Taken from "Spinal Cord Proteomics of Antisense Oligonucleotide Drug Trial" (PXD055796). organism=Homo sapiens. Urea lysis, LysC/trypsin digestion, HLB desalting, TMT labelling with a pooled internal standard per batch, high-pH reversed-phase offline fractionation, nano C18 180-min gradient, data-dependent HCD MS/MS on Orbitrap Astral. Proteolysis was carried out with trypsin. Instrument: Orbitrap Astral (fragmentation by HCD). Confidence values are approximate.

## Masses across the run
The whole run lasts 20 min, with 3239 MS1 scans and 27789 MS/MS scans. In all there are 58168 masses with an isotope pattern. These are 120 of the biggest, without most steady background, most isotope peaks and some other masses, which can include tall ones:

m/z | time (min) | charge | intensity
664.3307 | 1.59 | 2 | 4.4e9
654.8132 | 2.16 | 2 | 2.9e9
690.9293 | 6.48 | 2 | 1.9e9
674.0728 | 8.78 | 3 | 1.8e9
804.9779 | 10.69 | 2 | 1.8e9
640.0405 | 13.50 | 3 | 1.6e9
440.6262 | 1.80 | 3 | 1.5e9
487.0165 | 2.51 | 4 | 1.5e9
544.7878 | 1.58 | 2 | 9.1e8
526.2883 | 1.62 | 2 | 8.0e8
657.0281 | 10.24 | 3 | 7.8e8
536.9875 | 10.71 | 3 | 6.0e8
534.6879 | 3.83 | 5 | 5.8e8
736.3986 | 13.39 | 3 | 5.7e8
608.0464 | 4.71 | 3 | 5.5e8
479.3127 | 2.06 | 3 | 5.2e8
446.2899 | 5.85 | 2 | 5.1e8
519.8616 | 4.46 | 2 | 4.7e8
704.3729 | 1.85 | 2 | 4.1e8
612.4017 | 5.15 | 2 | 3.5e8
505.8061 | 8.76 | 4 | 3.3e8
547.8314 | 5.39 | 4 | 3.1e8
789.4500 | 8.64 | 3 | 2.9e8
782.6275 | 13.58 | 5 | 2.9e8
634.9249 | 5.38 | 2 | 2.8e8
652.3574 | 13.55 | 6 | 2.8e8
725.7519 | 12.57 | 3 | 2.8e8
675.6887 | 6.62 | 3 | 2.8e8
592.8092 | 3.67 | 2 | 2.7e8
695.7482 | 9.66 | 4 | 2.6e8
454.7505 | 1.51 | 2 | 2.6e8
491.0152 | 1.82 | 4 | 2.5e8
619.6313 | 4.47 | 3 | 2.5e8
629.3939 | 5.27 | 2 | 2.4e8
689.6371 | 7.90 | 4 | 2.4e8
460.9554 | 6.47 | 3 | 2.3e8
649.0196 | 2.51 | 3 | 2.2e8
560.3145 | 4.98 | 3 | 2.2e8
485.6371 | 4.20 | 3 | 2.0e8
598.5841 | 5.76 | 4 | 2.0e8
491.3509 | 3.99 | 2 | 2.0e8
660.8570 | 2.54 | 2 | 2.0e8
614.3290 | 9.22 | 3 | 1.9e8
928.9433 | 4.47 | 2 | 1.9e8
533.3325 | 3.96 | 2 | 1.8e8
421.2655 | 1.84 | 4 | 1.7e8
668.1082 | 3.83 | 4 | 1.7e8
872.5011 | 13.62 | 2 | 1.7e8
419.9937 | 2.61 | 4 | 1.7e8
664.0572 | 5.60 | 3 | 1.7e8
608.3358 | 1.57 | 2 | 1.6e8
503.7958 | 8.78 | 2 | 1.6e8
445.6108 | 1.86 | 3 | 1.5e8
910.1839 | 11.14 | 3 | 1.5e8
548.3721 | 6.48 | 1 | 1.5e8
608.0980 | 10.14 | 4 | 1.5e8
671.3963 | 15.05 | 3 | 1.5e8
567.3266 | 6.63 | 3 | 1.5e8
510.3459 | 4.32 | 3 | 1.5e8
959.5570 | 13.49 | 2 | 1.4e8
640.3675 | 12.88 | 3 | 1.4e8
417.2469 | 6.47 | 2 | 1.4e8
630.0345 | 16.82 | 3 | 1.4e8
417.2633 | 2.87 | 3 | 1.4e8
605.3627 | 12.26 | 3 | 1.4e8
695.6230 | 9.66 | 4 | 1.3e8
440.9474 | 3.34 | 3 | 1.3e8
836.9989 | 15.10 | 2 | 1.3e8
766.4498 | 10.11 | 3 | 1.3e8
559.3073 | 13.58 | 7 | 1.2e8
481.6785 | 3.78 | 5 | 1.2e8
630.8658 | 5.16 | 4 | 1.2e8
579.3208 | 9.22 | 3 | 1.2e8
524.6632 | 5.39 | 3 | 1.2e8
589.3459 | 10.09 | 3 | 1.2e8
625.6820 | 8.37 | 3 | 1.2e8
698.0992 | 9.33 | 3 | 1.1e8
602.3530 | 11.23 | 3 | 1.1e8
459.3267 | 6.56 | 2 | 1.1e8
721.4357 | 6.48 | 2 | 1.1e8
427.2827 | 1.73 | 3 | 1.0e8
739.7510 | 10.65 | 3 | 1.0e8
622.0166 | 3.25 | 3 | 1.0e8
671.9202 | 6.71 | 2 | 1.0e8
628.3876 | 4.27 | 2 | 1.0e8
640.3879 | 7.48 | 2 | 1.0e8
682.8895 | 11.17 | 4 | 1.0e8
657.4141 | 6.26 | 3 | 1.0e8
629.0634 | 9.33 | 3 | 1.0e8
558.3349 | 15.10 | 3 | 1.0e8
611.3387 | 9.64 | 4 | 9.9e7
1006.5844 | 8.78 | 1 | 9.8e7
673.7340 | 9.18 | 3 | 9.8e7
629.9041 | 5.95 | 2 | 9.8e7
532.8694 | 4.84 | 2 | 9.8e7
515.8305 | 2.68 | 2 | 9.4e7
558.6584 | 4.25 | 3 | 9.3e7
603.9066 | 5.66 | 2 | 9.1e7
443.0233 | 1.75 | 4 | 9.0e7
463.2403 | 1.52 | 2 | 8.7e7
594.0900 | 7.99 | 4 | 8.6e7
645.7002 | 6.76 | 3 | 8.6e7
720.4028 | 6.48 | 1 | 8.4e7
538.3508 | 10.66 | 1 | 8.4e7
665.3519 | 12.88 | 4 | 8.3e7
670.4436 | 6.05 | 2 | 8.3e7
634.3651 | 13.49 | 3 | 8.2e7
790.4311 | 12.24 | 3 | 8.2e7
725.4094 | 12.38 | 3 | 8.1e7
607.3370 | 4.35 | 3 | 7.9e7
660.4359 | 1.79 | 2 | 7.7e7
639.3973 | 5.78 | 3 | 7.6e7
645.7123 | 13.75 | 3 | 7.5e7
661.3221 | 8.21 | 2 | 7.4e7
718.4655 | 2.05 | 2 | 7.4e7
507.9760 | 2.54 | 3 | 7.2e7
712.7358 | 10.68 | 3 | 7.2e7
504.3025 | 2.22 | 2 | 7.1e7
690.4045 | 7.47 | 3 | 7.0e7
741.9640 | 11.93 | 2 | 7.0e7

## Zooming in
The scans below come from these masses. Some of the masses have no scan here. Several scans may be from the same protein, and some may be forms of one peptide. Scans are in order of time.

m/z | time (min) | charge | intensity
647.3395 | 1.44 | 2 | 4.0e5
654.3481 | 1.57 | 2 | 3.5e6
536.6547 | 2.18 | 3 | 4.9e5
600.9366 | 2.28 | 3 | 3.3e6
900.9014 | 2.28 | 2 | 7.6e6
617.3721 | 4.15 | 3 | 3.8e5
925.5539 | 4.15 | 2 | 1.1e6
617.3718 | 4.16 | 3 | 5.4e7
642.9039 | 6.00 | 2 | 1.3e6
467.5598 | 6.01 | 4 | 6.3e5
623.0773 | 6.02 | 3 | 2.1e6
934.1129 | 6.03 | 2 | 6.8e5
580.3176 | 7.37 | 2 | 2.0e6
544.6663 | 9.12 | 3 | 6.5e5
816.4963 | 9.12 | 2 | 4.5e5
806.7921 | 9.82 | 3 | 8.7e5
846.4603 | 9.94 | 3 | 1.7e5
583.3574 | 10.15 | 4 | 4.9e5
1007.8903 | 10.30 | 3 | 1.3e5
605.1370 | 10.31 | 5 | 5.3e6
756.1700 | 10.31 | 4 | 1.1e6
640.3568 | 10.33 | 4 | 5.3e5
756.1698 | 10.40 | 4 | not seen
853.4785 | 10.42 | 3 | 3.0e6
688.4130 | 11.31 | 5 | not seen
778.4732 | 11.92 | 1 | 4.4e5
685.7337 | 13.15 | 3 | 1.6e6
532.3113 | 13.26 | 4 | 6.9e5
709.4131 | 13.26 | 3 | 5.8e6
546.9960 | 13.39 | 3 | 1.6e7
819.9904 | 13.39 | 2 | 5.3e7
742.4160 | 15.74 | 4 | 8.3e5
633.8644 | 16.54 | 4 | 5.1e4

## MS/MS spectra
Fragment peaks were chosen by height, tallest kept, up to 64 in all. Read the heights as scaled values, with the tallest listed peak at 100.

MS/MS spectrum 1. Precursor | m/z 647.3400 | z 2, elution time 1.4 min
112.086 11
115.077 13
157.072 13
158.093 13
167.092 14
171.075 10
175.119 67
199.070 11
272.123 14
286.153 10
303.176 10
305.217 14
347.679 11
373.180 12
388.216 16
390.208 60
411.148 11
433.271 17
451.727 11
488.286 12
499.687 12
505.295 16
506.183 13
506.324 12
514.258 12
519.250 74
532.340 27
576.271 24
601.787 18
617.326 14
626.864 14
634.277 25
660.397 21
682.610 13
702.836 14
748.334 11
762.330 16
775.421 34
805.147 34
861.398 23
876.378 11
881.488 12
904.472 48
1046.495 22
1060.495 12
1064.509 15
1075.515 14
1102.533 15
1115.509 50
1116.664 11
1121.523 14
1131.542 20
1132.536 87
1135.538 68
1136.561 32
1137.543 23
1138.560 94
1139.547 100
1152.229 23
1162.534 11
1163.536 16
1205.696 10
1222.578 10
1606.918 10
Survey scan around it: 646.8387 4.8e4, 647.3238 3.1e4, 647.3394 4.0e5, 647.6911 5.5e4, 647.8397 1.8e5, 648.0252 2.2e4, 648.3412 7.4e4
Ranking:
  [TMTpro]-QVQDESQR 0.99
From: Plectin (PLEC, Q15149)
Fragment ions:
  112.086 R-NH3 immonium
  158.093 y1-NH3
  175.119 y1
  286.153 y2-NH3
  303.176 y2
  373.180 y3-NH3
  390.208 y3
  433.271 b1
  519.250 y4
  532.340 b2
  634.277 y5
  660.397 b3
  762.330 y6
  775.421 b4
  861.398 y7
  904.472 b5
  1102.533 b7-NH3

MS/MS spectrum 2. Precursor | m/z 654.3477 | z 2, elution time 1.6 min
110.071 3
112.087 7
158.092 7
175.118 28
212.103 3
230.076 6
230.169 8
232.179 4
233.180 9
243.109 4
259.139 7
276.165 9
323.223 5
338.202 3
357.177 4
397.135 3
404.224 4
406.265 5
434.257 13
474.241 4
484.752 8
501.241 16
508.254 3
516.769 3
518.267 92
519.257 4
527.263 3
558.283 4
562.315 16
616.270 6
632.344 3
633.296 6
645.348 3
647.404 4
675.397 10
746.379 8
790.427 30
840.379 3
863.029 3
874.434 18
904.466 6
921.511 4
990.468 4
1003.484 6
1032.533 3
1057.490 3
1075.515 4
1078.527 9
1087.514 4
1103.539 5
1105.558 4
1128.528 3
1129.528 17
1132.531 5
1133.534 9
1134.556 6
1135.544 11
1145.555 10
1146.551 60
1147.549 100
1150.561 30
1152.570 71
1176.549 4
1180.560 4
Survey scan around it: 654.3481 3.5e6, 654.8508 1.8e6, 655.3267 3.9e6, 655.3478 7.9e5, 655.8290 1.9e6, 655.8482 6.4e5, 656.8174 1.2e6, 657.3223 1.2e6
Ranking:
  [TMTpro]-EQIDNQTR 0.99
From: Spectrin alpha chain, non-erythrocytic 1 (SPTAN1, Q13813)
Fragment ions:
  112.087 R-NH3 immonium
  158.092 y1-NH3
  175.118 y1
  259.139 y2-NH3
  276.165 y2
  357.177 internal-QID
  404.224 y3
  406.265 a1
  434.257 b1
  501.241 y4-NH3
  518.267 y4
  562.315 b2
  616.270 y5-NH3
  633.296 y5
  645.348 prec-H2O^2
  647.404 a3
  675.397 b3
  746.379 y6
  790.427 b4
  874.434 y7
  904.466 b5
  1032.533 b6

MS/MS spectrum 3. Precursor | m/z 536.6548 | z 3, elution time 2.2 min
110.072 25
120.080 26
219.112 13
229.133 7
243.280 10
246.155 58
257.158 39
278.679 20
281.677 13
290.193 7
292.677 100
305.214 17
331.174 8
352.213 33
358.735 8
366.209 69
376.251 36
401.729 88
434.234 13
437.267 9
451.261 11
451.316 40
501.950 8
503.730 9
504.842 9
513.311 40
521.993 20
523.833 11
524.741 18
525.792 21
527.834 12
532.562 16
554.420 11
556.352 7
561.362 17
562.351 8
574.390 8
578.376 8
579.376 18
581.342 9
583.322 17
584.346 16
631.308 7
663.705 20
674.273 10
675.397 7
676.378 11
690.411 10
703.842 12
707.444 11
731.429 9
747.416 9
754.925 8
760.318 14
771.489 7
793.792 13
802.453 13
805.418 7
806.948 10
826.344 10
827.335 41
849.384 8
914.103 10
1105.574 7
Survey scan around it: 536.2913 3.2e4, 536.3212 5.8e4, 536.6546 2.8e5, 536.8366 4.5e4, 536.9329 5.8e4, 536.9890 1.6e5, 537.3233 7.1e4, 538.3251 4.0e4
Ranking:
  [TMTpro]-AHAFAVQQK[TMTpro] 0.99
From: Plectin (PLEC, Q15149)
Fragment ions:
  110.072 H immonium
  120.080 F immonium
  219.112 internal-AF
  257.158 b2^2
  281.677 y2-NH3^2
  290.193 y2^2
  292.677 b3^2
  305.214 tag ion
  366.209 b4^2
  376.251 b1
  401.729 b5^2
  451.261 b6^2
  451.316 y1
  513.311 b2
  556.352 a3
  561.362 y2-H2O
  562.351 y2-NH3
  579.376 y2
  584.346 b3
  690.411 y3-NH3
  707.444 y3
  802.453 b5

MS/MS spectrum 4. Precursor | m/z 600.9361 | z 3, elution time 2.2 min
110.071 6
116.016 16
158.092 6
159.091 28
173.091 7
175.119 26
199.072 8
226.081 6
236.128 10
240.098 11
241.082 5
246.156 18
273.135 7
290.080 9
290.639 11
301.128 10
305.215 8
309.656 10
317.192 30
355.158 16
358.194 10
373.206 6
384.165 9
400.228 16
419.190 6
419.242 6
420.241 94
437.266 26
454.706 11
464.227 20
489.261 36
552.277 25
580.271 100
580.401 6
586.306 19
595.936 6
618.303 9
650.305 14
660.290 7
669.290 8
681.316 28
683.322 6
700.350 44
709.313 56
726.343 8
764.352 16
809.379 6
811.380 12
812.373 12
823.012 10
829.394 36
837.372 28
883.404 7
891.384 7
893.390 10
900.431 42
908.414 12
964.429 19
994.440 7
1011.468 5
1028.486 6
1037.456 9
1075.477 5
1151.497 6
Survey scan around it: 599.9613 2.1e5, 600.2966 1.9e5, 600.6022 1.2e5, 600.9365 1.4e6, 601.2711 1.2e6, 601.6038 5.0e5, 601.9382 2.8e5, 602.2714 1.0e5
Ranking:
  [TMTpro]-DC[Carbamidomethyl]EQAENWM[Oxidation]AAR 0.99
From: Spectrin alpha chain, non-erythrocytic 1 (SPTAN1, Q13813)
Fragment ions:
  158.092 y1-NH3
  159.091 W immonium
  175.119 y1
  246.156 y2
  273.135 internal-NW-CO
  290.080 internal-C[Carbamidomethyl]E
  301.128 internal-NW
  305.215 tag ion
  317.192 y3
  400.228 y4-CH4SO
  420.241 b1
  464.227 y4
  552.277 a2
  580.271 b2
  586.306 y5-CH4SO
  650.305 y5
  681.316 a3
  700.350 y6-CH4SO
  709.313 b3
  764.352 y6
  809.379 a4
  829.394 y7-CH4SO
  837.372 b4
  891.384 b5-NH3
  893.390 y7
  900.431 y8-CH4SO
  908.414 b5
  964.429 y8
  1028.486 y9-CH4SO
  1037.456 b6
  1151.497 b7

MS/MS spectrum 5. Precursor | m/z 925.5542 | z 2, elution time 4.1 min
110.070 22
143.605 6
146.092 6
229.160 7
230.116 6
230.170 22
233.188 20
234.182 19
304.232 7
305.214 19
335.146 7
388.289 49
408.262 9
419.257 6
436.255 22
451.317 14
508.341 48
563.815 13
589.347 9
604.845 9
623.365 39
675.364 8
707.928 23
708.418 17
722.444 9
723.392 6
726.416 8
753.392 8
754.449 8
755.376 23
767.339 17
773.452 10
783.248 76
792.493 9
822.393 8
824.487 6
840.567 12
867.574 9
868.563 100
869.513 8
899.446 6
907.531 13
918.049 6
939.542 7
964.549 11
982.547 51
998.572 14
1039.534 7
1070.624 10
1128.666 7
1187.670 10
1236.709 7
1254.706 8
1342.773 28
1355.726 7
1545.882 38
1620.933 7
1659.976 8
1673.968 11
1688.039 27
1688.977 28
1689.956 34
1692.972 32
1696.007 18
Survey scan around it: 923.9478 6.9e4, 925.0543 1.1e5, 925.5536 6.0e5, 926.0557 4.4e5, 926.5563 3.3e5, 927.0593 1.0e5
Ranking:
  [TMTpro]-MK[TMTpro]PYVDGK[TMTpro] 0.99
From: Spectrin alpha chain, non-erythrocytic 1 (SPTAN1, Q13813)
Fragment ions:
  305.214 tag ion
  408.262 a1
  436.255 b1
  451.317 y1
  508.341 y2
  623.365 y3
  707.928 y7^2
  722.444 y4
  792.493 internal-K[TMTpro]PYV
  840.567 a2
  868.563 b2
  964.549 y6-H2O
  982.547 y6
  1128.666 b4
  1342.773 b6

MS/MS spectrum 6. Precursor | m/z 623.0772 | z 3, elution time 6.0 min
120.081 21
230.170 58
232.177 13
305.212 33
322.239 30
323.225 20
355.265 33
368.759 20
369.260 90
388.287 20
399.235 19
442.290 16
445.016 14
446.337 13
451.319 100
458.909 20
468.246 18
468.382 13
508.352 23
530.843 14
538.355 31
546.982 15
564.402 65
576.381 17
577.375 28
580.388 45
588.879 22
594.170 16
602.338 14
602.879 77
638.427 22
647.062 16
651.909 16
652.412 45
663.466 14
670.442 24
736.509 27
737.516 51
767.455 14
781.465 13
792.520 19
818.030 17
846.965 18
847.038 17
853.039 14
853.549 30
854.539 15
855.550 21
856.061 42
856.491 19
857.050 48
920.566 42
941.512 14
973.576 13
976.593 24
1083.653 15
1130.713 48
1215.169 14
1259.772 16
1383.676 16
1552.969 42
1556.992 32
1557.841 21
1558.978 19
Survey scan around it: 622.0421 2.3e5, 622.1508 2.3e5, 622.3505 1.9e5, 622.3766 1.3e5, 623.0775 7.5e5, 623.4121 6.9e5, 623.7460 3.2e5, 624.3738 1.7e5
Ranking:
  [TMTpro]-K[TMTpro]PIQEVLK[TMTpro] 0.99
From: Alcohol dehydrogenase 1A (ADH1A, P07327) (or a close relative)
Fragment ions:
  305.212 tag ion
  369.260 b1^2
  451.319 y1
  468.246 internal-PIQE
  538.355 b4^2
  564.402 y2
  602.879 b5^2
  652.412 b6^2
  663.466 y3
  737.516 b1
  792.520 y4
  920.566 y5
  1130.713 y7

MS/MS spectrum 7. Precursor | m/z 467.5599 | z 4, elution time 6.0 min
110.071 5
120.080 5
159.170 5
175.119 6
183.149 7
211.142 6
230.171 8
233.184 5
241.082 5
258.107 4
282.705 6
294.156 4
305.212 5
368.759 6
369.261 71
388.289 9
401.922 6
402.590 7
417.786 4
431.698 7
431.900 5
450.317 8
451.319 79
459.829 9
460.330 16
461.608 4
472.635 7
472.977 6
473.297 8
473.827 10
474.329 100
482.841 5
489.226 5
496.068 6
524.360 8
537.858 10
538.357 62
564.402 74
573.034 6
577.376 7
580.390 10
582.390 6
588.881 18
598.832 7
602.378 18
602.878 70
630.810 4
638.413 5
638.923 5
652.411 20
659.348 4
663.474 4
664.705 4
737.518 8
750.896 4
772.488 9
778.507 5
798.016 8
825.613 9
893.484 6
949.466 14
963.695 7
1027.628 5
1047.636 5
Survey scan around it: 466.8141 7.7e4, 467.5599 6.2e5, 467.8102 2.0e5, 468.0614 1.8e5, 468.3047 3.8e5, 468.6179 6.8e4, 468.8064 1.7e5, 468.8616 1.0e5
The same neutral mass as scan 6, at another charge and at about the same time. The peaks in common include scan 6's b1, b1^2, b4^2, b5^2, b6^2, y1, y2 and y3.
Ranking:
  [TMTpro]-K[TMTpro]PIQEVLK[TMTpro] 0.99
From: Alcohol dehydrogenase 1A (ADH1A, P07327) (or a close relative)
Fragment ions:
  183.149 internal-PI-CO
  211.142 internal-PI
  258.107 internal-QE
  282.705 y2^2
  305.212 tag ion
  369.261 b1^2
  417.786 b2^2
  451.319 y1
  474.329 b3^2
  538.357 b4^2
  564.402 y2
  602.878 b5^2
  652.411 b6^2
  663.474 y3
  737.518 b1

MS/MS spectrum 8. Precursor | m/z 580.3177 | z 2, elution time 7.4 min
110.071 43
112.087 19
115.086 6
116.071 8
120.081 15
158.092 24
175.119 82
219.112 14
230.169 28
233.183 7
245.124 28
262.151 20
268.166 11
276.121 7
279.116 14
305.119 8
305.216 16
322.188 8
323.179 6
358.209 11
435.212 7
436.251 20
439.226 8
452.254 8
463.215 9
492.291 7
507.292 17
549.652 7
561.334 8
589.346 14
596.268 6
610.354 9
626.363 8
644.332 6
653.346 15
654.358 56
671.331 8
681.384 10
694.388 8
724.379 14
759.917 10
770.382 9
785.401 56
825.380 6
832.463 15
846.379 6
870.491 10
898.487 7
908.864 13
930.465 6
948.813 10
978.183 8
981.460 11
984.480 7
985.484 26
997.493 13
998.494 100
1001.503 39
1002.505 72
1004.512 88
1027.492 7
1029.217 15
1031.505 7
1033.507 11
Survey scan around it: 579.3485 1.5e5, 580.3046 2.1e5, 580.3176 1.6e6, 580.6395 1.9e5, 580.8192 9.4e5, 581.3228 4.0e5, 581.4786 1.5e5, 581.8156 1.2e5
Ranking:
  [TMTpro]-MAFMISR 0.99
From: Spectrin alpha chain, non-erythrocytic 1 (SPTAN1, Q13813)
Fragment ions:
  112.087 R-NH3 immonium
  120.081 F immonium
  158.092 y1-NH3
  175.119 y1
  245.124 y2-NH3
  262.151 y2
  305.216 tag ion
  358.209 y3-NH3
  436.251 b1
  507.292 b2
  626.363 a3
  653.346 y5
  654.358 b3
  724.379 y6
  785.401 b4
  870.491 a5
  898.487 b5

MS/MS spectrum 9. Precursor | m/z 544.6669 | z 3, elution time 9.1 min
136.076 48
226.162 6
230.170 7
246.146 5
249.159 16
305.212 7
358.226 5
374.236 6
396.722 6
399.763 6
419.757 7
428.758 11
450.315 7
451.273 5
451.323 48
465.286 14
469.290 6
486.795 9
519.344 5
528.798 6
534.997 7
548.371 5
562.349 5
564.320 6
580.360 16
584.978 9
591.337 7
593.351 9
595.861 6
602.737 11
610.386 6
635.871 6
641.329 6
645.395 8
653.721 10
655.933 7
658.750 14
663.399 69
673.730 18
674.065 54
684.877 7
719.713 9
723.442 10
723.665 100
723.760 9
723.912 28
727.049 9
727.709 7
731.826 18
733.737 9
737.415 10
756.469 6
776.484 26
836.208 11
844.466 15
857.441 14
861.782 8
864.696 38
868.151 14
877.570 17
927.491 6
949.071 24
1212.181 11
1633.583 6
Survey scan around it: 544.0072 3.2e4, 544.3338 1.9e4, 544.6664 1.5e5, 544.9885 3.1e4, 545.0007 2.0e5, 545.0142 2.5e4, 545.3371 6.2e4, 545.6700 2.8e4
Ranking:
  [TMTpro]-SLSAIYLEK[TMTpro] 0.95
From: Plectin (PLEC, Q15149)
Fragment ions:
  136.076 Y immonium
  226.162 y1^2
  305.212 tag ion
  419.757 y4-H2O^2
  428.758 y4^2
  451.323 y1
  562.349 y2-H2O
  580.360 y2
  645.395 b4-H2O
  663.399 b4
  776.484 b5

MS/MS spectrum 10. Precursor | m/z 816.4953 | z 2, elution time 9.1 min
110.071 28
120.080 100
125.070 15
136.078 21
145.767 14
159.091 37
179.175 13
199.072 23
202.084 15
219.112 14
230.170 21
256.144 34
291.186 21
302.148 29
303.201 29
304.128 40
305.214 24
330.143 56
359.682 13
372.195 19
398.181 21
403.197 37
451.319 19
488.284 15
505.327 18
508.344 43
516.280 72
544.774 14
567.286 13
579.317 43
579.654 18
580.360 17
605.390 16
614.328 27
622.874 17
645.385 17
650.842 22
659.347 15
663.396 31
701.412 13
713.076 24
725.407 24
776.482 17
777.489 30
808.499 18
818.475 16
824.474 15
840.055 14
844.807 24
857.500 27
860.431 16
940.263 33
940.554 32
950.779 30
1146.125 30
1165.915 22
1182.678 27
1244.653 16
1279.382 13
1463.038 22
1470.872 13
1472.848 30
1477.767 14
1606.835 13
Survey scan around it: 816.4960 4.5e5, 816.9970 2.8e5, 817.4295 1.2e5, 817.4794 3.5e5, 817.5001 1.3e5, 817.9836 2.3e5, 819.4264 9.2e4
Same neutral mass as scan 9, at another charge and at about the same time. The peaks in common include that scan's b4, b5, y1 and y2.
Ranking:
  [TMTpro]-SLSAIYLEK[TMTpro] 0.90
From: Plectin (PLEC, Q15149)
Fragment ions:
  136.078 Y immonium
  305.214 tag ion
  451.319 y1
  505.327 b2
  580.360 y2
  645.385 b4-H2O
  663.396 b4
  776.482 b5

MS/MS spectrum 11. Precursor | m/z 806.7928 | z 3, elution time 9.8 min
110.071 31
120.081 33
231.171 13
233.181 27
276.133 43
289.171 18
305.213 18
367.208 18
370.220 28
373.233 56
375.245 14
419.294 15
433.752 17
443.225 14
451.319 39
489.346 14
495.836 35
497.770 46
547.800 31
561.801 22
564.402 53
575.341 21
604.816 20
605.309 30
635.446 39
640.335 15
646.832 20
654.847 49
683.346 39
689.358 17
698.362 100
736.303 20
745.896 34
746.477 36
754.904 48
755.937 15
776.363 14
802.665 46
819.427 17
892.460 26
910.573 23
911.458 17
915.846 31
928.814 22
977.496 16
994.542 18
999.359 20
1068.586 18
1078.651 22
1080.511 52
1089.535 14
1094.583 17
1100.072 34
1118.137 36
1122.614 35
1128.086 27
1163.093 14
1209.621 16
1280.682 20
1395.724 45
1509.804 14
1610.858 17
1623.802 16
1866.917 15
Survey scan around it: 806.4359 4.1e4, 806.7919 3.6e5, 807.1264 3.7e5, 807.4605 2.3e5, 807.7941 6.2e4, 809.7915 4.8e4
Ranking:
  [TMTpro]-RDPYTGQSVSLFQALK[TMTpro] 0.99
From: Plectin (PLEC, Q15149)
Fragment ions:
  120.081 F immonium
  276.133 internal-FQ
  305.213 tag ion
  451.319 y1
  497.770 b6^2
  561.801 b7^2
  564.402 y2
  605.309 b8^2
  635.446 y3
  654.847 b9^2
  689.358 b10-H2O^2
  698.362 b10^2
  745.896 b11-H2O^2
  746.477 y4-NH3
  754.904 b11^2
  819.427 b4-NH3
  892.460 b13^2
  910.573 y5
  977.496 b6-NH3
  994.542 b6
  1209.621 b8
  1395.724 b10

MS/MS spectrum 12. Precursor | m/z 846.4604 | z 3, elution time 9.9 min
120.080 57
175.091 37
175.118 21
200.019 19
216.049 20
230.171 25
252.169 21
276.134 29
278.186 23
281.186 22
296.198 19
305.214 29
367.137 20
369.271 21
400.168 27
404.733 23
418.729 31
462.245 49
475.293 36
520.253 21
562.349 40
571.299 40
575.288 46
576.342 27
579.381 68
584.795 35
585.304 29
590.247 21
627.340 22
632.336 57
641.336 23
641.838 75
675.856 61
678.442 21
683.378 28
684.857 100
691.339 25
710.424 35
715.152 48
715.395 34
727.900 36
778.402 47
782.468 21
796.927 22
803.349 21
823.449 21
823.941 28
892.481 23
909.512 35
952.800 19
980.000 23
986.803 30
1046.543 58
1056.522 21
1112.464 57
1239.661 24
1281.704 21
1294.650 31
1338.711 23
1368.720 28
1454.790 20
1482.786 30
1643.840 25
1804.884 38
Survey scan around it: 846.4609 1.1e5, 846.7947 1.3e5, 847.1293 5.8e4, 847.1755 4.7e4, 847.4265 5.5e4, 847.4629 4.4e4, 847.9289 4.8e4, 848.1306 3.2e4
Ranking:
  [TMTpro]-RDPYSGSTISLFQAMQK[TMTpro] 0.99
From: Plectin (PLEC, Q15149)
Fragment ions:
  120.080 F immonium
  305.214 tag ion
  418.729 b4^2
  462.245 b5^2
  562.349 y2-NH3
  576.342 b2
  579.381 y2
  584.795 b8^2
  632.336 b9-H2O^2
  641.336 b9^2
  675.856 b10-H2O^2
  684.857 b10^2
  710.424 y3
  892.481 y5-NH3
  909.512 y5
  980.000 b15^2
  1239.661 y8-NH3
  1368.720 b10

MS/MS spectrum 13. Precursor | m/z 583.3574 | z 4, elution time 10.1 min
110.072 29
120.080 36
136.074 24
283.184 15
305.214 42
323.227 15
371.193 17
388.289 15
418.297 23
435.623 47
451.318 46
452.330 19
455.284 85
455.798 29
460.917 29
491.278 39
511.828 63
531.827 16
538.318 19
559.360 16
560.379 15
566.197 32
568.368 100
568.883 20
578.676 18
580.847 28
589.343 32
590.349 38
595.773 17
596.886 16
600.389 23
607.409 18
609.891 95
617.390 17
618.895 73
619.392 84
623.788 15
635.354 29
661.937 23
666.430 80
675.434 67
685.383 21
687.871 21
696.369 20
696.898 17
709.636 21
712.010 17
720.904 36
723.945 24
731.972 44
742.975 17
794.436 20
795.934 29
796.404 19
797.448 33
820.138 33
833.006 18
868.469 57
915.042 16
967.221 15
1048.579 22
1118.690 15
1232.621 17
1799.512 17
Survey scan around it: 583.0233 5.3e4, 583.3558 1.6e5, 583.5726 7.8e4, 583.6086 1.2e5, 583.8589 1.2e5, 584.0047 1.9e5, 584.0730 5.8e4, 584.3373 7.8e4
Ranking:
  [TMTpro]-K[TMTpro]GDILTLLN[Deamidated]STNK[TMTpro] 0.75
  [TMTpro]-K[TMTpro]GDILTLLNSTN[Deamidated]K[TMTpro] 0.20
Positional isomers that this scan does not fully resolve.
From: Spectrin alpha chain, non-erythrocytic 1 (SPTAN1, Q13813)
Fragment ions for the first candidate:
  283.184 y2^2
  305.214 tag ion
  451.318 y1
  455.284 b3^2
  491.278 y6^2
  511.828 b4^2
  559.360 b5-H2O^2
  568.368 b5^2
  589.343 y8-H2O^2
  609.891 b6-H2O^2
  618.895 b6^2
  619.392 b6^2 M+1
  666.430 b7-H2O^2
  675.434 b7^2
  731.972 b8^2
  797.448 y12^2
  833.006 b10^2
  868.469 y5
  1118.690 b5-NH3

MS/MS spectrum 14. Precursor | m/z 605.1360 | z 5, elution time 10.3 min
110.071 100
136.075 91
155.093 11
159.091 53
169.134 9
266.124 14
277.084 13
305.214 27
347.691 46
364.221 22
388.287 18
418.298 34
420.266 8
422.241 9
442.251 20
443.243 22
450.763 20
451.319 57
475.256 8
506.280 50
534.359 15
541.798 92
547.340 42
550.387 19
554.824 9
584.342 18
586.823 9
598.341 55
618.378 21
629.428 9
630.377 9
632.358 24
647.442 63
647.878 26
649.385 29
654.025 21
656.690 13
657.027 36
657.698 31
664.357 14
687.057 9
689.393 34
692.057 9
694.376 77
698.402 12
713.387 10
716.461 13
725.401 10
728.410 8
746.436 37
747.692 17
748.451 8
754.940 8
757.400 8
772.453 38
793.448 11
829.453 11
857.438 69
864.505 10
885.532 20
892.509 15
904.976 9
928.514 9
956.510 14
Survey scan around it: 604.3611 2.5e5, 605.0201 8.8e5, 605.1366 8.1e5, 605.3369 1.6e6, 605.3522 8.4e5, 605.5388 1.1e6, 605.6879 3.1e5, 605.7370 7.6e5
Ranking:
  [TMTpro]-LEAQHQALVTLWHQLHVDM[Oxidation]K[TMTpro] 0.99
From: Plectin (PLEC, Q15149)
Fragment ions:
  110.071 H immonium
  159.091 W immonium
  266.124 internal-QH
  305.214 tag ion
  418.298 b1
  442.251 b5^2
  443.243 y8^3
  451.319 y1
  475.256 y5^2
  506.280 b6^2
  534.359 y2-CH4SO
  541.798 b7^2
  547.340 b2
  586.823 y7-H2O^2
  598.341 b8^2
  618.378 b3
  632.358 y8-CH4SO^2
  647.878 b9^2
  649.385 y3-CH4SO
  654.025 b14^3
  664.357 y8^2
  689.393 b10-H2O^2
  698.402 b10^2
  713.387 y3
  725.401 y9-CH4SO^2
  746.436 b4
  748.451 y4-CH4SO
  754.940 b11^2
  757.400 y9^2

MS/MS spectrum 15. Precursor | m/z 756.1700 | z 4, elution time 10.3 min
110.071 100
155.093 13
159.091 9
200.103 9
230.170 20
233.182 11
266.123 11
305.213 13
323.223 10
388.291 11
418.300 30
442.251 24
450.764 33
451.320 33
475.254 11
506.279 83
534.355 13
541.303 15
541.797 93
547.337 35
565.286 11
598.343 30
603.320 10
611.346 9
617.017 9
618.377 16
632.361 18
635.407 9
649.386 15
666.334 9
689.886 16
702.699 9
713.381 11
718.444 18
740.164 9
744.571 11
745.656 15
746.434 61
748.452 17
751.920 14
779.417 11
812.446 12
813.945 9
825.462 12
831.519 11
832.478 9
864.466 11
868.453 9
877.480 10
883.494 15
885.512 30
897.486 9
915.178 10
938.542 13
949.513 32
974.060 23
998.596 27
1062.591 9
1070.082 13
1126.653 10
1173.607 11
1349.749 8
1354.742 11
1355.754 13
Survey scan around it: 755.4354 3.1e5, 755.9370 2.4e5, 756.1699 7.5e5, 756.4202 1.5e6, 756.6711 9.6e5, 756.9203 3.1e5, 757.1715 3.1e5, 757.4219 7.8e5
The same neutral mass as scan 14, in a different charge state and at about the same time. Shared peaks include scan 14's b3, b4, b5^2, b6^2, b7^2, y1, y3 and y5^2.
Ranking:
  [TMTpro]-LEAQHQALVTLWHQLHVDM[Oxidation]K[TMTpro] 0.99
From: Plectin (PLEC, Q15149)
Fragment ions:
  110.071 H immonium
  159.091 W immonium
  200.103 internal-AQ
  266.123 internal-QH
  305.213 tag ion
  418.300 b1
  442.251 b5^2
  451.320 y1
  475.254 y5^2
  506.279 b6^2
  534.355 y2-CH4SO
  541.797 b7^2
  547.337 b2
  565.286 internal-LWHQ
  598.343 y2
  611.346 b13^3
  618.377 b3
  649.386 y3-CH4SO
  689.886 b10-NH3^2
  713.381 y3
  718.444 a4
  740.164 prec-CH4SO^4
  746.434 b4
  748.452 y4-CH4SO
  751.920 prec-NH3^4
  812.446 y4
  813.945 y10^2
  864.466 y11^2
  883.494 b5
  885.512 y5-CH4SO
  949.513 y5
  998.596 y6-CH4SO
  1062.591 y6
  1070.082 y15^2
  1126.653 y7-CH4SO
  1173.607 y7-NH3

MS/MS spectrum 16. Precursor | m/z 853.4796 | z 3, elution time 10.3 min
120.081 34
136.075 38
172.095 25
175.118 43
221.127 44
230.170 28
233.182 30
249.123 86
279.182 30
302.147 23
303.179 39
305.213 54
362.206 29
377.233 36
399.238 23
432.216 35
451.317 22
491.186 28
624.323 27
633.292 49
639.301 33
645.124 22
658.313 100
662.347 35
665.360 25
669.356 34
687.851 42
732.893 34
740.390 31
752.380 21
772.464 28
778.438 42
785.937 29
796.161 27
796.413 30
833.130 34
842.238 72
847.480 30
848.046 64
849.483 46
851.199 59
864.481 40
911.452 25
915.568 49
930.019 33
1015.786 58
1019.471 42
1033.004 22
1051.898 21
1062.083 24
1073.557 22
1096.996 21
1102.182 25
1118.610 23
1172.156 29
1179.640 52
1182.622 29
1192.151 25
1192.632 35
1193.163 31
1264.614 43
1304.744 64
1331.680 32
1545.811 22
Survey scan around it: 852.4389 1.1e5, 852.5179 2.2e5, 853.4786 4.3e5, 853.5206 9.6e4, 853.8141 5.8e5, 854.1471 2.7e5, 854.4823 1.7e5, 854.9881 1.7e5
Ranking:
  [TMTpro]-SWSLATFRTLK[TMTpro]PEEQR with an M+1 precursor 0.90
From: Plectin (PLEC, Q15149)
Fragment ions:
  120.081 F immonium
  175.118 y1
  303.179 y2
  305.213 tag ion
  432.216 y3
  658.313 y5
  665.360 b3
  669.356 b9-NH3^2
  778.438 b4
  847.480 prec-NH3^3
  849.483 b5
  1192.151 b15^2
  1304.744 y8

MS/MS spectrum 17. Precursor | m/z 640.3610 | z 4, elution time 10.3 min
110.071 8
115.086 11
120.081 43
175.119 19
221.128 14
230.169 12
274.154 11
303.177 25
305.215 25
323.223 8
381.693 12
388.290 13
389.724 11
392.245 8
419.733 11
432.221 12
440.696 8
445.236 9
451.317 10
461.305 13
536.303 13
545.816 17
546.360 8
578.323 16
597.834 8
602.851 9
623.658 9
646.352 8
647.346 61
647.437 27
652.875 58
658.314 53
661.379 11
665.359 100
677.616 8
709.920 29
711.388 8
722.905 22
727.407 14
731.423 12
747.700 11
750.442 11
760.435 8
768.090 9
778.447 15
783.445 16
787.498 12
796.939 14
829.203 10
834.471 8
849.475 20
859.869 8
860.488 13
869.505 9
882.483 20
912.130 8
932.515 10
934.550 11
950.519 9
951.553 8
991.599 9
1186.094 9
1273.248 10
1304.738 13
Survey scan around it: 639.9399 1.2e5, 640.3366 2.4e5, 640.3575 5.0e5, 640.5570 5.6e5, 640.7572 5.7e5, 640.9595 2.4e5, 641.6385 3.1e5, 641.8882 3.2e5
Ranking:
  [TMTpro]-SWSLATFR[Deamidated]TLK[TMTpro]PEEQR 0.99
From: Plectin (PLEC, Q15149)
Fragment ions:
  120.081 F immonium
  175.119 y1
  303.177 y2
  305.215 tag ion
  392.245 b1
  432.221 y3
  545.816 y6^2
  578.323 b2
  647.346 b3-H2O
  647.437 internal-TLK[TMTpro]
  652.875 y8^2
  658.314 y5
  665.359 b3
  722.905 y9-NH3^2
  731.423 y9^2
  750.442 a4
  760.435 b4-H2O
  778.447 b4
  849.475 b5
  882.483 y12-NH3^2
  932.515 b6-H2O
  950.519 b6
  1304.738 y8

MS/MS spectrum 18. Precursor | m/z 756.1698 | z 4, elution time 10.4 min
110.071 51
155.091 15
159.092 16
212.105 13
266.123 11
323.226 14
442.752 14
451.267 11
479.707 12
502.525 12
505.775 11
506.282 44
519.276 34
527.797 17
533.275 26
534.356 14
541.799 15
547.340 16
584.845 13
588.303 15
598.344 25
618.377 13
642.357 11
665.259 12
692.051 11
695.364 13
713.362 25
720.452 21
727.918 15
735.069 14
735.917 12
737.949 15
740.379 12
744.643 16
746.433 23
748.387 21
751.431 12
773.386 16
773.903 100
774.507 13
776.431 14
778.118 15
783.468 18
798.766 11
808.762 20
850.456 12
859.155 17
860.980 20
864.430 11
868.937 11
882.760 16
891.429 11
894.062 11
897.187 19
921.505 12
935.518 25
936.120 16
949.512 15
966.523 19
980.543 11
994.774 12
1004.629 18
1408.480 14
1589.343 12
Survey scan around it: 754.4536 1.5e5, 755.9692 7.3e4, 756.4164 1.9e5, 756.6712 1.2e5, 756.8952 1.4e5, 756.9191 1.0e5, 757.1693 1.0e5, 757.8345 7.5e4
The same precursor as scan 15 and at about the same time. The peaks in common include scan 15's b2, b3, b4, b6^2, b7^2, y2 and y5.
Ranking:
  [TMTpro]-LEAQHQALVTLWHQLHVDM[Oxidation]K[TMTpro] 0.90
From: Plectin (PLEC, Q15149)
Fragment ions:
  110.071 H immonium
  159.092 W immonium
  506.282 b6^2
  534.356 y2-CH4SO
  541.799 b7^2
  547.340 b2
  598.344 y2
  618.377 b3
  695.364 y3-H2O
  746.433 b4
  748.387 y9-H2O^2
  808.762 b18^3
  949.512 y5
  980.543 b14^2

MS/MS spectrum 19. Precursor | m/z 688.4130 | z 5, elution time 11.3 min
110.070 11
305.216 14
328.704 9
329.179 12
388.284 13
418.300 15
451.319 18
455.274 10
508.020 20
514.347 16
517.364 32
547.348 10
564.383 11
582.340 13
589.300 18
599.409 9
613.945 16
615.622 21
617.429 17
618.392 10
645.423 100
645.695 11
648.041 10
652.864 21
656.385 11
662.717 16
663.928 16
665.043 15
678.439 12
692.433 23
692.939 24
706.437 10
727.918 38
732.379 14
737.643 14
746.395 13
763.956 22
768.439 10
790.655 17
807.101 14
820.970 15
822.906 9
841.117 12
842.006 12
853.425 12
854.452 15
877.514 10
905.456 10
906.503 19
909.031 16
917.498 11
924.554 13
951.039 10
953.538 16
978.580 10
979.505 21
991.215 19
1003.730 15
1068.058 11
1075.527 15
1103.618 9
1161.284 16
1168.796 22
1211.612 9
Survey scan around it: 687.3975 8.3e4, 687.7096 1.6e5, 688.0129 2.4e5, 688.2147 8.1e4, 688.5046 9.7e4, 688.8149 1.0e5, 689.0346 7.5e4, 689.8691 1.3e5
Ranking:
  [TMTpro]-RLNIIIVAEGAIDTQNK[TMTpro]PITSEK[TMTpro] with an M+2 precursor 0.90
From: ATP-dependent 6-phosphofructokinase, platelet type (PFKP, Q01813)
Fragment ions:
  305.216 tag ion
  451.319 y1
  514.347 b6^2
  599.409 b8^2
  663.928 b9^2
  692.433 b10^2
  692.939 b10^2 M+1
  768.439 y4
  842.006 b13^2
  877.514 y10^2
  978.580 y6

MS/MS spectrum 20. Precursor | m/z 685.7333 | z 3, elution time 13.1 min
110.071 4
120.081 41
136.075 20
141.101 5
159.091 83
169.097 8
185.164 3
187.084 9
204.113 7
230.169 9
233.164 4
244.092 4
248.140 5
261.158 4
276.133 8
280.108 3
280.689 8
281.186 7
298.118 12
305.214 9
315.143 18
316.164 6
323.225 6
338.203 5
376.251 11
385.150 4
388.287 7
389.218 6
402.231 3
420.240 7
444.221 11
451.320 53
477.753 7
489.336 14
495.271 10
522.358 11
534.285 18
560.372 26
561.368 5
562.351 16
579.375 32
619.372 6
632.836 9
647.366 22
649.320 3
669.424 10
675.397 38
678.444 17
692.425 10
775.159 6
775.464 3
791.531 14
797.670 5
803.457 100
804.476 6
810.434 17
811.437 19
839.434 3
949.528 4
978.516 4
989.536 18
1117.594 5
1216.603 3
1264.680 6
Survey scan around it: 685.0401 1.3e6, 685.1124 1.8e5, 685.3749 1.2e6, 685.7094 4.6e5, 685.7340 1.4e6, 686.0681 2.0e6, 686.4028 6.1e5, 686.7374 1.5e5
Ranking:
  [TMTpro]-ALADQWQFLVQK[TMTpro] 0.99
From: Spectrin alpha chain, non-erythrocytic 1 (SPTAN1, Q13813)
Fragment ions:
  120.081 F immonium
  159.091 W immonium
  233.164 internal-FL-CO
  244.092 internal-DQ
  248.140 internal-QF-CO
  261.158 internal-FL
  276.133 internal-QF
  305.214 tag ion
  315.143 internal-QW
  376.251 b1
  389.218 internal-QFL
  451.320 y1
  489.336 b2
  560.372 b3
  561.368 y2-H2O
  562.351 y2-NH3
  579.375 y2
  675.397 b4
  678.444 y3
  775.464 a5
  791.531 y4
  803.457 b5
  989.536 b6
  1117.594 b7

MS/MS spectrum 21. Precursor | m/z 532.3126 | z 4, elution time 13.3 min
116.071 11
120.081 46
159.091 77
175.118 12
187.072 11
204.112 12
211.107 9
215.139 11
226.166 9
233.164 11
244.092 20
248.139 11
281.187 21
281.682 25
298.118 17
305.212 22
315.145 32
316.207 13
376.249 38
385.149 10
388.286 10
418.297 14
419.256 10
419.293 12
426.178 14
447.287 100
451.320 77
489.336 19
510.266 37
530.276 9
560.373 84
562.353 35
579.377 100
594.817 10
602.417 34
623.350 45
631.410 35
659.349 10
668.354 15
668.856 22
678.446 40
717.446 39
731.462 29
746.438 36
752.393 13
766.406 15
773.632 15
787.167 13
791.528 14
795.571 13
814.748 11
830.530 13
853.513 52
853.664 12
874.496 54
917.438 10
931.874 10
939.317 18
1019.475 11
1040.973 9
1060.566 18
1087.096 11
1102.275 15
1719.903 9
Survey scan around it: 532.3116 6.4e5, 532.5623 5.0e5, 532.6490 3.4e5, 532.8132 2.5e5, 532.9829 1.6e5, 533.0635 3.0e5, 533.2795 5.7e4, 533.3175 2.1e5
Compared with scan 20, the neutral mass is about 71.04 Da heavier. Recurring here: scan 20's b1, y1, y2, y3 and y4. Moved by the same mass: scan 20's b2 to 560.373 (b3 here), b3 to 631.410 (b4 here), b4 to 746.438 (b5 here), b5 to 874.496 (b6 here), b6 to 1060.566 (b7 here).
Ranking:
  [TMTpro]-AALADQWQFLVQK[TMTpro] 0.99
From: Spectrin alpha chain, non-erythrocytic 1 (SPTAN1, Q13813)
Fragment ions:
  120.081 F immonium
  159.091 W immonium
  187.072 internal-AD
  226.166 y1^2
  244.092 internal-DQ
  281.682 y2-NH3^2
  305.212 tag ion
  315.145 internal-QW
  376.249 b1
  419.293 a2
  447.287 b2
  451.320 y1
  560.373 b3
  562.353 y2-NH3
  579.377 y2
  631.410 b4
  678.446 y3
  746.438 b5
  791.528 y4
  874.496 b6
  1060.566 b7

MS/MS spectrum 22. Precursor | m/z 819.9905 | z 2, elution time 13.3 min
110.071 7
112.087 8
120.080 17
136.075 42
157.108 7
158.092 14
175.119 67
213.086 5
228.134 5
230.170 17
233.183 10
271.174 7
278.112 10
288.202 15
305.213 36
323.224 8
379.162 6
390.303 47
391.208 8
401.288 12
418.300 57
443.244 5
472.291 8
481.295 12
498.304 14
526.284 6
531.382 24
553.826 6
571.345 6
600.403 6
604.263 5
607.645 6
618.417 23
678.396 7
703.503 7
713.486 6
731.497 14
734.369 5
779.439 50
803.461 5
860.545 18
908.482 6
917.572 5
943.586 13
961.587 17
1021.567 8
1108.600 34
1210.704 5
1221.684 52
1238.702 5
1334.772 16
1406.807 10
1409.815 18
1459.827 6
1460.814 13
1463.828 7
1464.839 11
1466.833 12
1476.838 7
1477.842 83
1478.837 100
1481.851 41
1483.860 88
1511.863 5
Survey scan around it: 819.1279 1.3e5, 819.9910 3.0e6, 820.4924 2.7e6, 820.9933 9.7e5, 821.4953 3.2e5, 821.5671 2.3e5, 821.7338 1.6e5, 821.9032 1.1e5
Ranking:
  [TMTpro]-IISLETYNLLR 0.99
From: Plectin (PLEC, Q15149)
Fragment ions:
  112.087 R-NH3 immonium
  136.075 Y immonium
  157.108 y1-H2O
  158.092 y1-NH3
  175.119 y1
  228.134 internal-NL
  271.174 y2-NH3
  278.112 internal-YN
  288.202 y2
  305.213 tag ion
  379.162 internal-TYN
  390.303 a1
  401.288 y3
  418.300 b1
  498.304 y4-NH3
  531.382 b2
  600.403 b3-H2O
  618.417 b3
  678.396 y5
  703.503 a4
  713.486 b4-H2O
  731.497 b4
  779.439 y6
  860.545 b5
  908.482 y7
  943.586 b6-H2O
  961.587 b6
  1021.567 y8
  1108.600 y9
  1210.704 a8
  1221.684 y10
  1238.702 b8
  1334.772 b9-NH3
  1464.839 b10

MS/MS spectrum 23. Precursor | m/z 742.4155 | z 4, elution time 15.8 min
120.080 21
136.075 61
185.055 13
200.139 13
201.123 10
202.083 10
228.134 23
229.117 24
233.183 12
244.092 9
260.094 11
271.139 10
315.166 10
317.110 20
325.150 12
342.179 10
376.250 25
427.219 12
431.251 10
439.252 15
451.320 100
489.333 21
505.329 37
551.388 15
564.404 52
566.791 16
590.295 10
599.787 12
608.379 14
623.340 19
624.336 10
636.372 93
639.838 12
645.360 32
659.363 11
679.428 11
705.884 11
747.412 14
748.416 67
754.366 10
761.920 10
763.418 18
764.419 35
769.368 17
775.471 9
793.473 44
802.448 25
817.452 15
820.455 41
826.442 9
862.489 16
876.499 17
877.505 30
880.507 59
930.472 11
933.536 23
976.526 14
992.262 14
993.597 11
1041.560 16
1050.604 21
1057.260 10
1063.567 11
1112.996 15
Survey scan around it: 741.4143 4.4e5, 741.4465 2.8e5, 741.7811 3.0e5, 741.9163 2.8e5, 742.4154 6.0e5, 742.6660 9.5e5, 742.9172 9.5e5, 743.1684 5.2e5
Ranking:
  [TMTpro]-SLMPSLENLDLSQVAAISNDLK[TMTpro] 0.90
From: Neurofilament light polypeptide (NEFL, P07196)
Fragment ions:
  315.166 internal-SQV
  317.110 internal-SND
  427.219 internal-PSLE
  451.320 y1
  505.329 b2
  564.404 y2
  608.379 a3
  636.372 b3
  679.428 y3
  775.471 y4-H2O
  793.473 y4
  802.448 b5-H2O
  820.455 b5
  862.489 y5-H2O
  880.507 y5
  933.536 b6
  993.597 y6

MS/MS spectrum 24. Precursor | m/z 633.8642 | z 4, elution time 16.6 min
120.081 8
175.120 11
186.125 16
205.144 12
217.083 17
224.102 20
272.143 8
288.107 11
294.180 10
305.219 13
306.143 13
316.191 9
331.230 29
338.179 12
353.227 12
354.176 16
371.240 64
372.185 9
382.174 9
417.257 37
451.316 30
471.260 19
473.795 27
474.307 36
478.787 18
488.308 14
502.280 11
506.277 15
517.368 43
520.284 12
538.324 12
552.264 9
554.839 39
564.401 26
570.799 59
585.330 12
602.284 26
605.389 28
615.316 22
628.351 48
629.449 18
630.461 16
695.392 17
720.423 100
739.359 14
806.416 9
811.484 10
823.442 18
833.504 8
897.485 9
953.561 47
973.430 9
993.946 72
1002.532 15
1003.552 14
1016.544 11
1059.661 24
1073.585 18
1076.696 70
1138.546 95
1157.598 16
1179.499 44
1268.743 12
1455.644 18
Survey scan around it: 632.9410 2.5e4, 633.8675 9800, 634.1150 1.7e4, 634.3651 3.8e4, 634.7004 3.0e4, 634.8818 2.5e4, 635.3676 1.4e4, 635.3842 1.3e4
Ranking:
  [TMTpro]-ATTAALLLEAQAATGFLVDPVR 0.90
From: Plectin (PLEC, Q15149)
Fragment ions:
  120.081 F immonium
  175.120 y1
  186.125 y3^2
  306.143 internal-TGF
  353.227 y3-H2O
  371.240 y3
  372.185 internal-QAAT
  502.280 y9^2
  585.330 y5
  628.351 y12-H2O^2
  720.423 b5
  833.504 b6
  1003.552 y9
  1059.661 b8

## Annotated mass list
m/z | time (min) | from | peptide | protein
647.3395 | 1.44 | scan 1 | [TMTpro]-QVQDESQR | PLEC
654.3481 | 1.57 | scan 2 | [TMTpro]-EQIDNQTR | SPTAN1
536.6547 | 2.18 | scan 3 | [TMTpro]-AHAFAVQQK[TMTpro] | PLEC
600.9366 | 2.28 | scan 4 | [TMTpro]-DC[Carbamidomethyl]EQAENWM[Oxidation]AAR | SPTAN1
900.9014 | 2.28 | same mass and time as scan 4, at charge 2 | [TMTpro]-DC[Carbamidomethyl]EQAENWM[Oxidation]AAR | SPTAN1
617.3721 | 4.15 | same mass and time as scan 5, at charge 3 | [TMTpro]-MK[TMTpro]PYVDGK[TMTpro] | SPTAN1
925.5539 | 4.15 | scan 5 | [TMTpro]-MK[TMTpro]PYVDGK[TMTpro] | SPTAN1
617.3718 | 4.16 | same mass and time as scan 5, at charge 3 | [TMTpro]-MK[TMTpro]PYVDGK[TMTpro] | SPTAN1
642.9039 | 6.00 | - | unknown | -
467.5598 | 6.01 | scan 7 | [TMTpro]-K[TMTpro]PIQEVLK[TMTpro] | ADH1A (or a close relative)
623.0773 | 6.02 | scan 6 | [TMTpro]-K[TMTpro]PIQEVLK[TMTpro] | ADH1A (or a close relative)
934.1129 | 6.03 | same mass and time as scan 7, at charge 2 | [TMTpro]-K[TMTpro]PIQEVLK[TMTpro] | ADH1A (or a close relative)
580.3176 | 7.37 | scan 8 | [TMTpro]-MAFMISR | SPTAN1
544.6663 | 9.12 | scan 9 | [TMTpro]-SLSAIYLEK[TMTpro] | PLEC
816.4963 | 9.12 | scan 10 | [TMTpro]-SLSAIYLEK[TMTpro] | PLEC
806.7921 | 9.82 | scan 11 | [TMTpro]-RDPYTGQSVSLFQALK[TMTpro] | PLEC
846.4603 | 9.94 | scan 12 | [TMTpro]-RDPYSGSTISLFQAMQK[TMTpro] | PLEC
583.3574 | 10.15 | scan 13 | [TMTpro]-K[TMTpro]GDILTLLN[Deamidated]STNK[TMTpro] (site uncertain) | SPTAN1
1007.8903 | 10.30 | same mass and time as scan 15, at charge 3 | [TMTpro]-LEAQHQALVTLWHQLHVDM[Oxidation]K[TMTpro] | PLEC
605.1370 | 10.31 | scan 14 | [TMTpro]-LEAQHQALVTLWHQLHVDM[Oxidation]K[TMTpro] | PLEC
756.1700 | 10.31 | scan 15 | [TMTpro]-LEAQHQALVTLWHQLHVDM[Oxidation]K[TMTpro] | PLEC
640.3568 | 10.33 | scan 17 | [TMTpro]-SWSLATFR[Deamidated]TLK[TMTpro]PEEQR | PLEC
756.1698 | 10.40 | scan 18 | [TMTpro]-LEAQHQALVTLWHQLHVDM[Oxidation]K[TMTpro] | PLEC
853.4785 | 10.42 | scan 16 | [TMTpro]-SWSLATFRTLK[TMTpro]PEEQR with an M+1 precursor | PLEC
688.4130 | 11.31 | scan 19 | [TMTpro]-RLNIIIVAEGAIDTQNK[TMTpro]PITSEK[TMTpro] with an M+2 precursor | PFKP
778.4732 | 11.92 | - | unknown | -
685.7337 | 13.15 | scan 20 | [TMTpro]-ALADQWQFLVQK[TMTpro] | SPTAN1
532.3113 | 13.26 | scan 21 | [TMTpro]-AALADQWQFLVQK[TMTpro] | SPTAN1
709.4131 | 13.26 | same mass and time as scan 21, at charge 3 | [TMTpro]-AALADQWQFLVQK[TMTpro] | SPTAN1
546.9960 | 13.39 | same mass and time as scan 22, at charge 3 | [TMTpro]-IISLETYNLLR | PLEC
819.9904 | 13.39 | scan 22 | [TMTpro]-IISLETYNLLR | PLEC
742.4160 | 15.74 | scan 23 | [TMTpro]-SLMPSLENLDLSQVAAISNDLK[TMTpro] | NEFL
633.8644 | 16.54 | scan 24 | [TMTpro]-ATTAALLLEAQAATGFLVDPVR | PLEC

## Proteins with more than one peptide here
- Scans 1, 3, 9, 10, 11, 12, 14, 15, 16, 17, 18, 22 and 24: 9 peptides of Plectin (PLEC, Q15149). These scans cover residues 1009-1028, 1045-1060, 1216-1224, 1639-1646, 2190-2198, 3243-3258, 3519-3540, 3574-3590 and 3794-3804 of its 4684 residues.
- Scans 2, 4, 5, 8, 13, 20 and 21: 7 peptides of Spectrin alpha chain, non-erythrocytic 1 (SPTAN1, Q13813). These scans cover residues 990-1002, 1047-1054, 1453-1464, 1634-1646, 2392-2398 and 2445-2452 of its 2472 residues.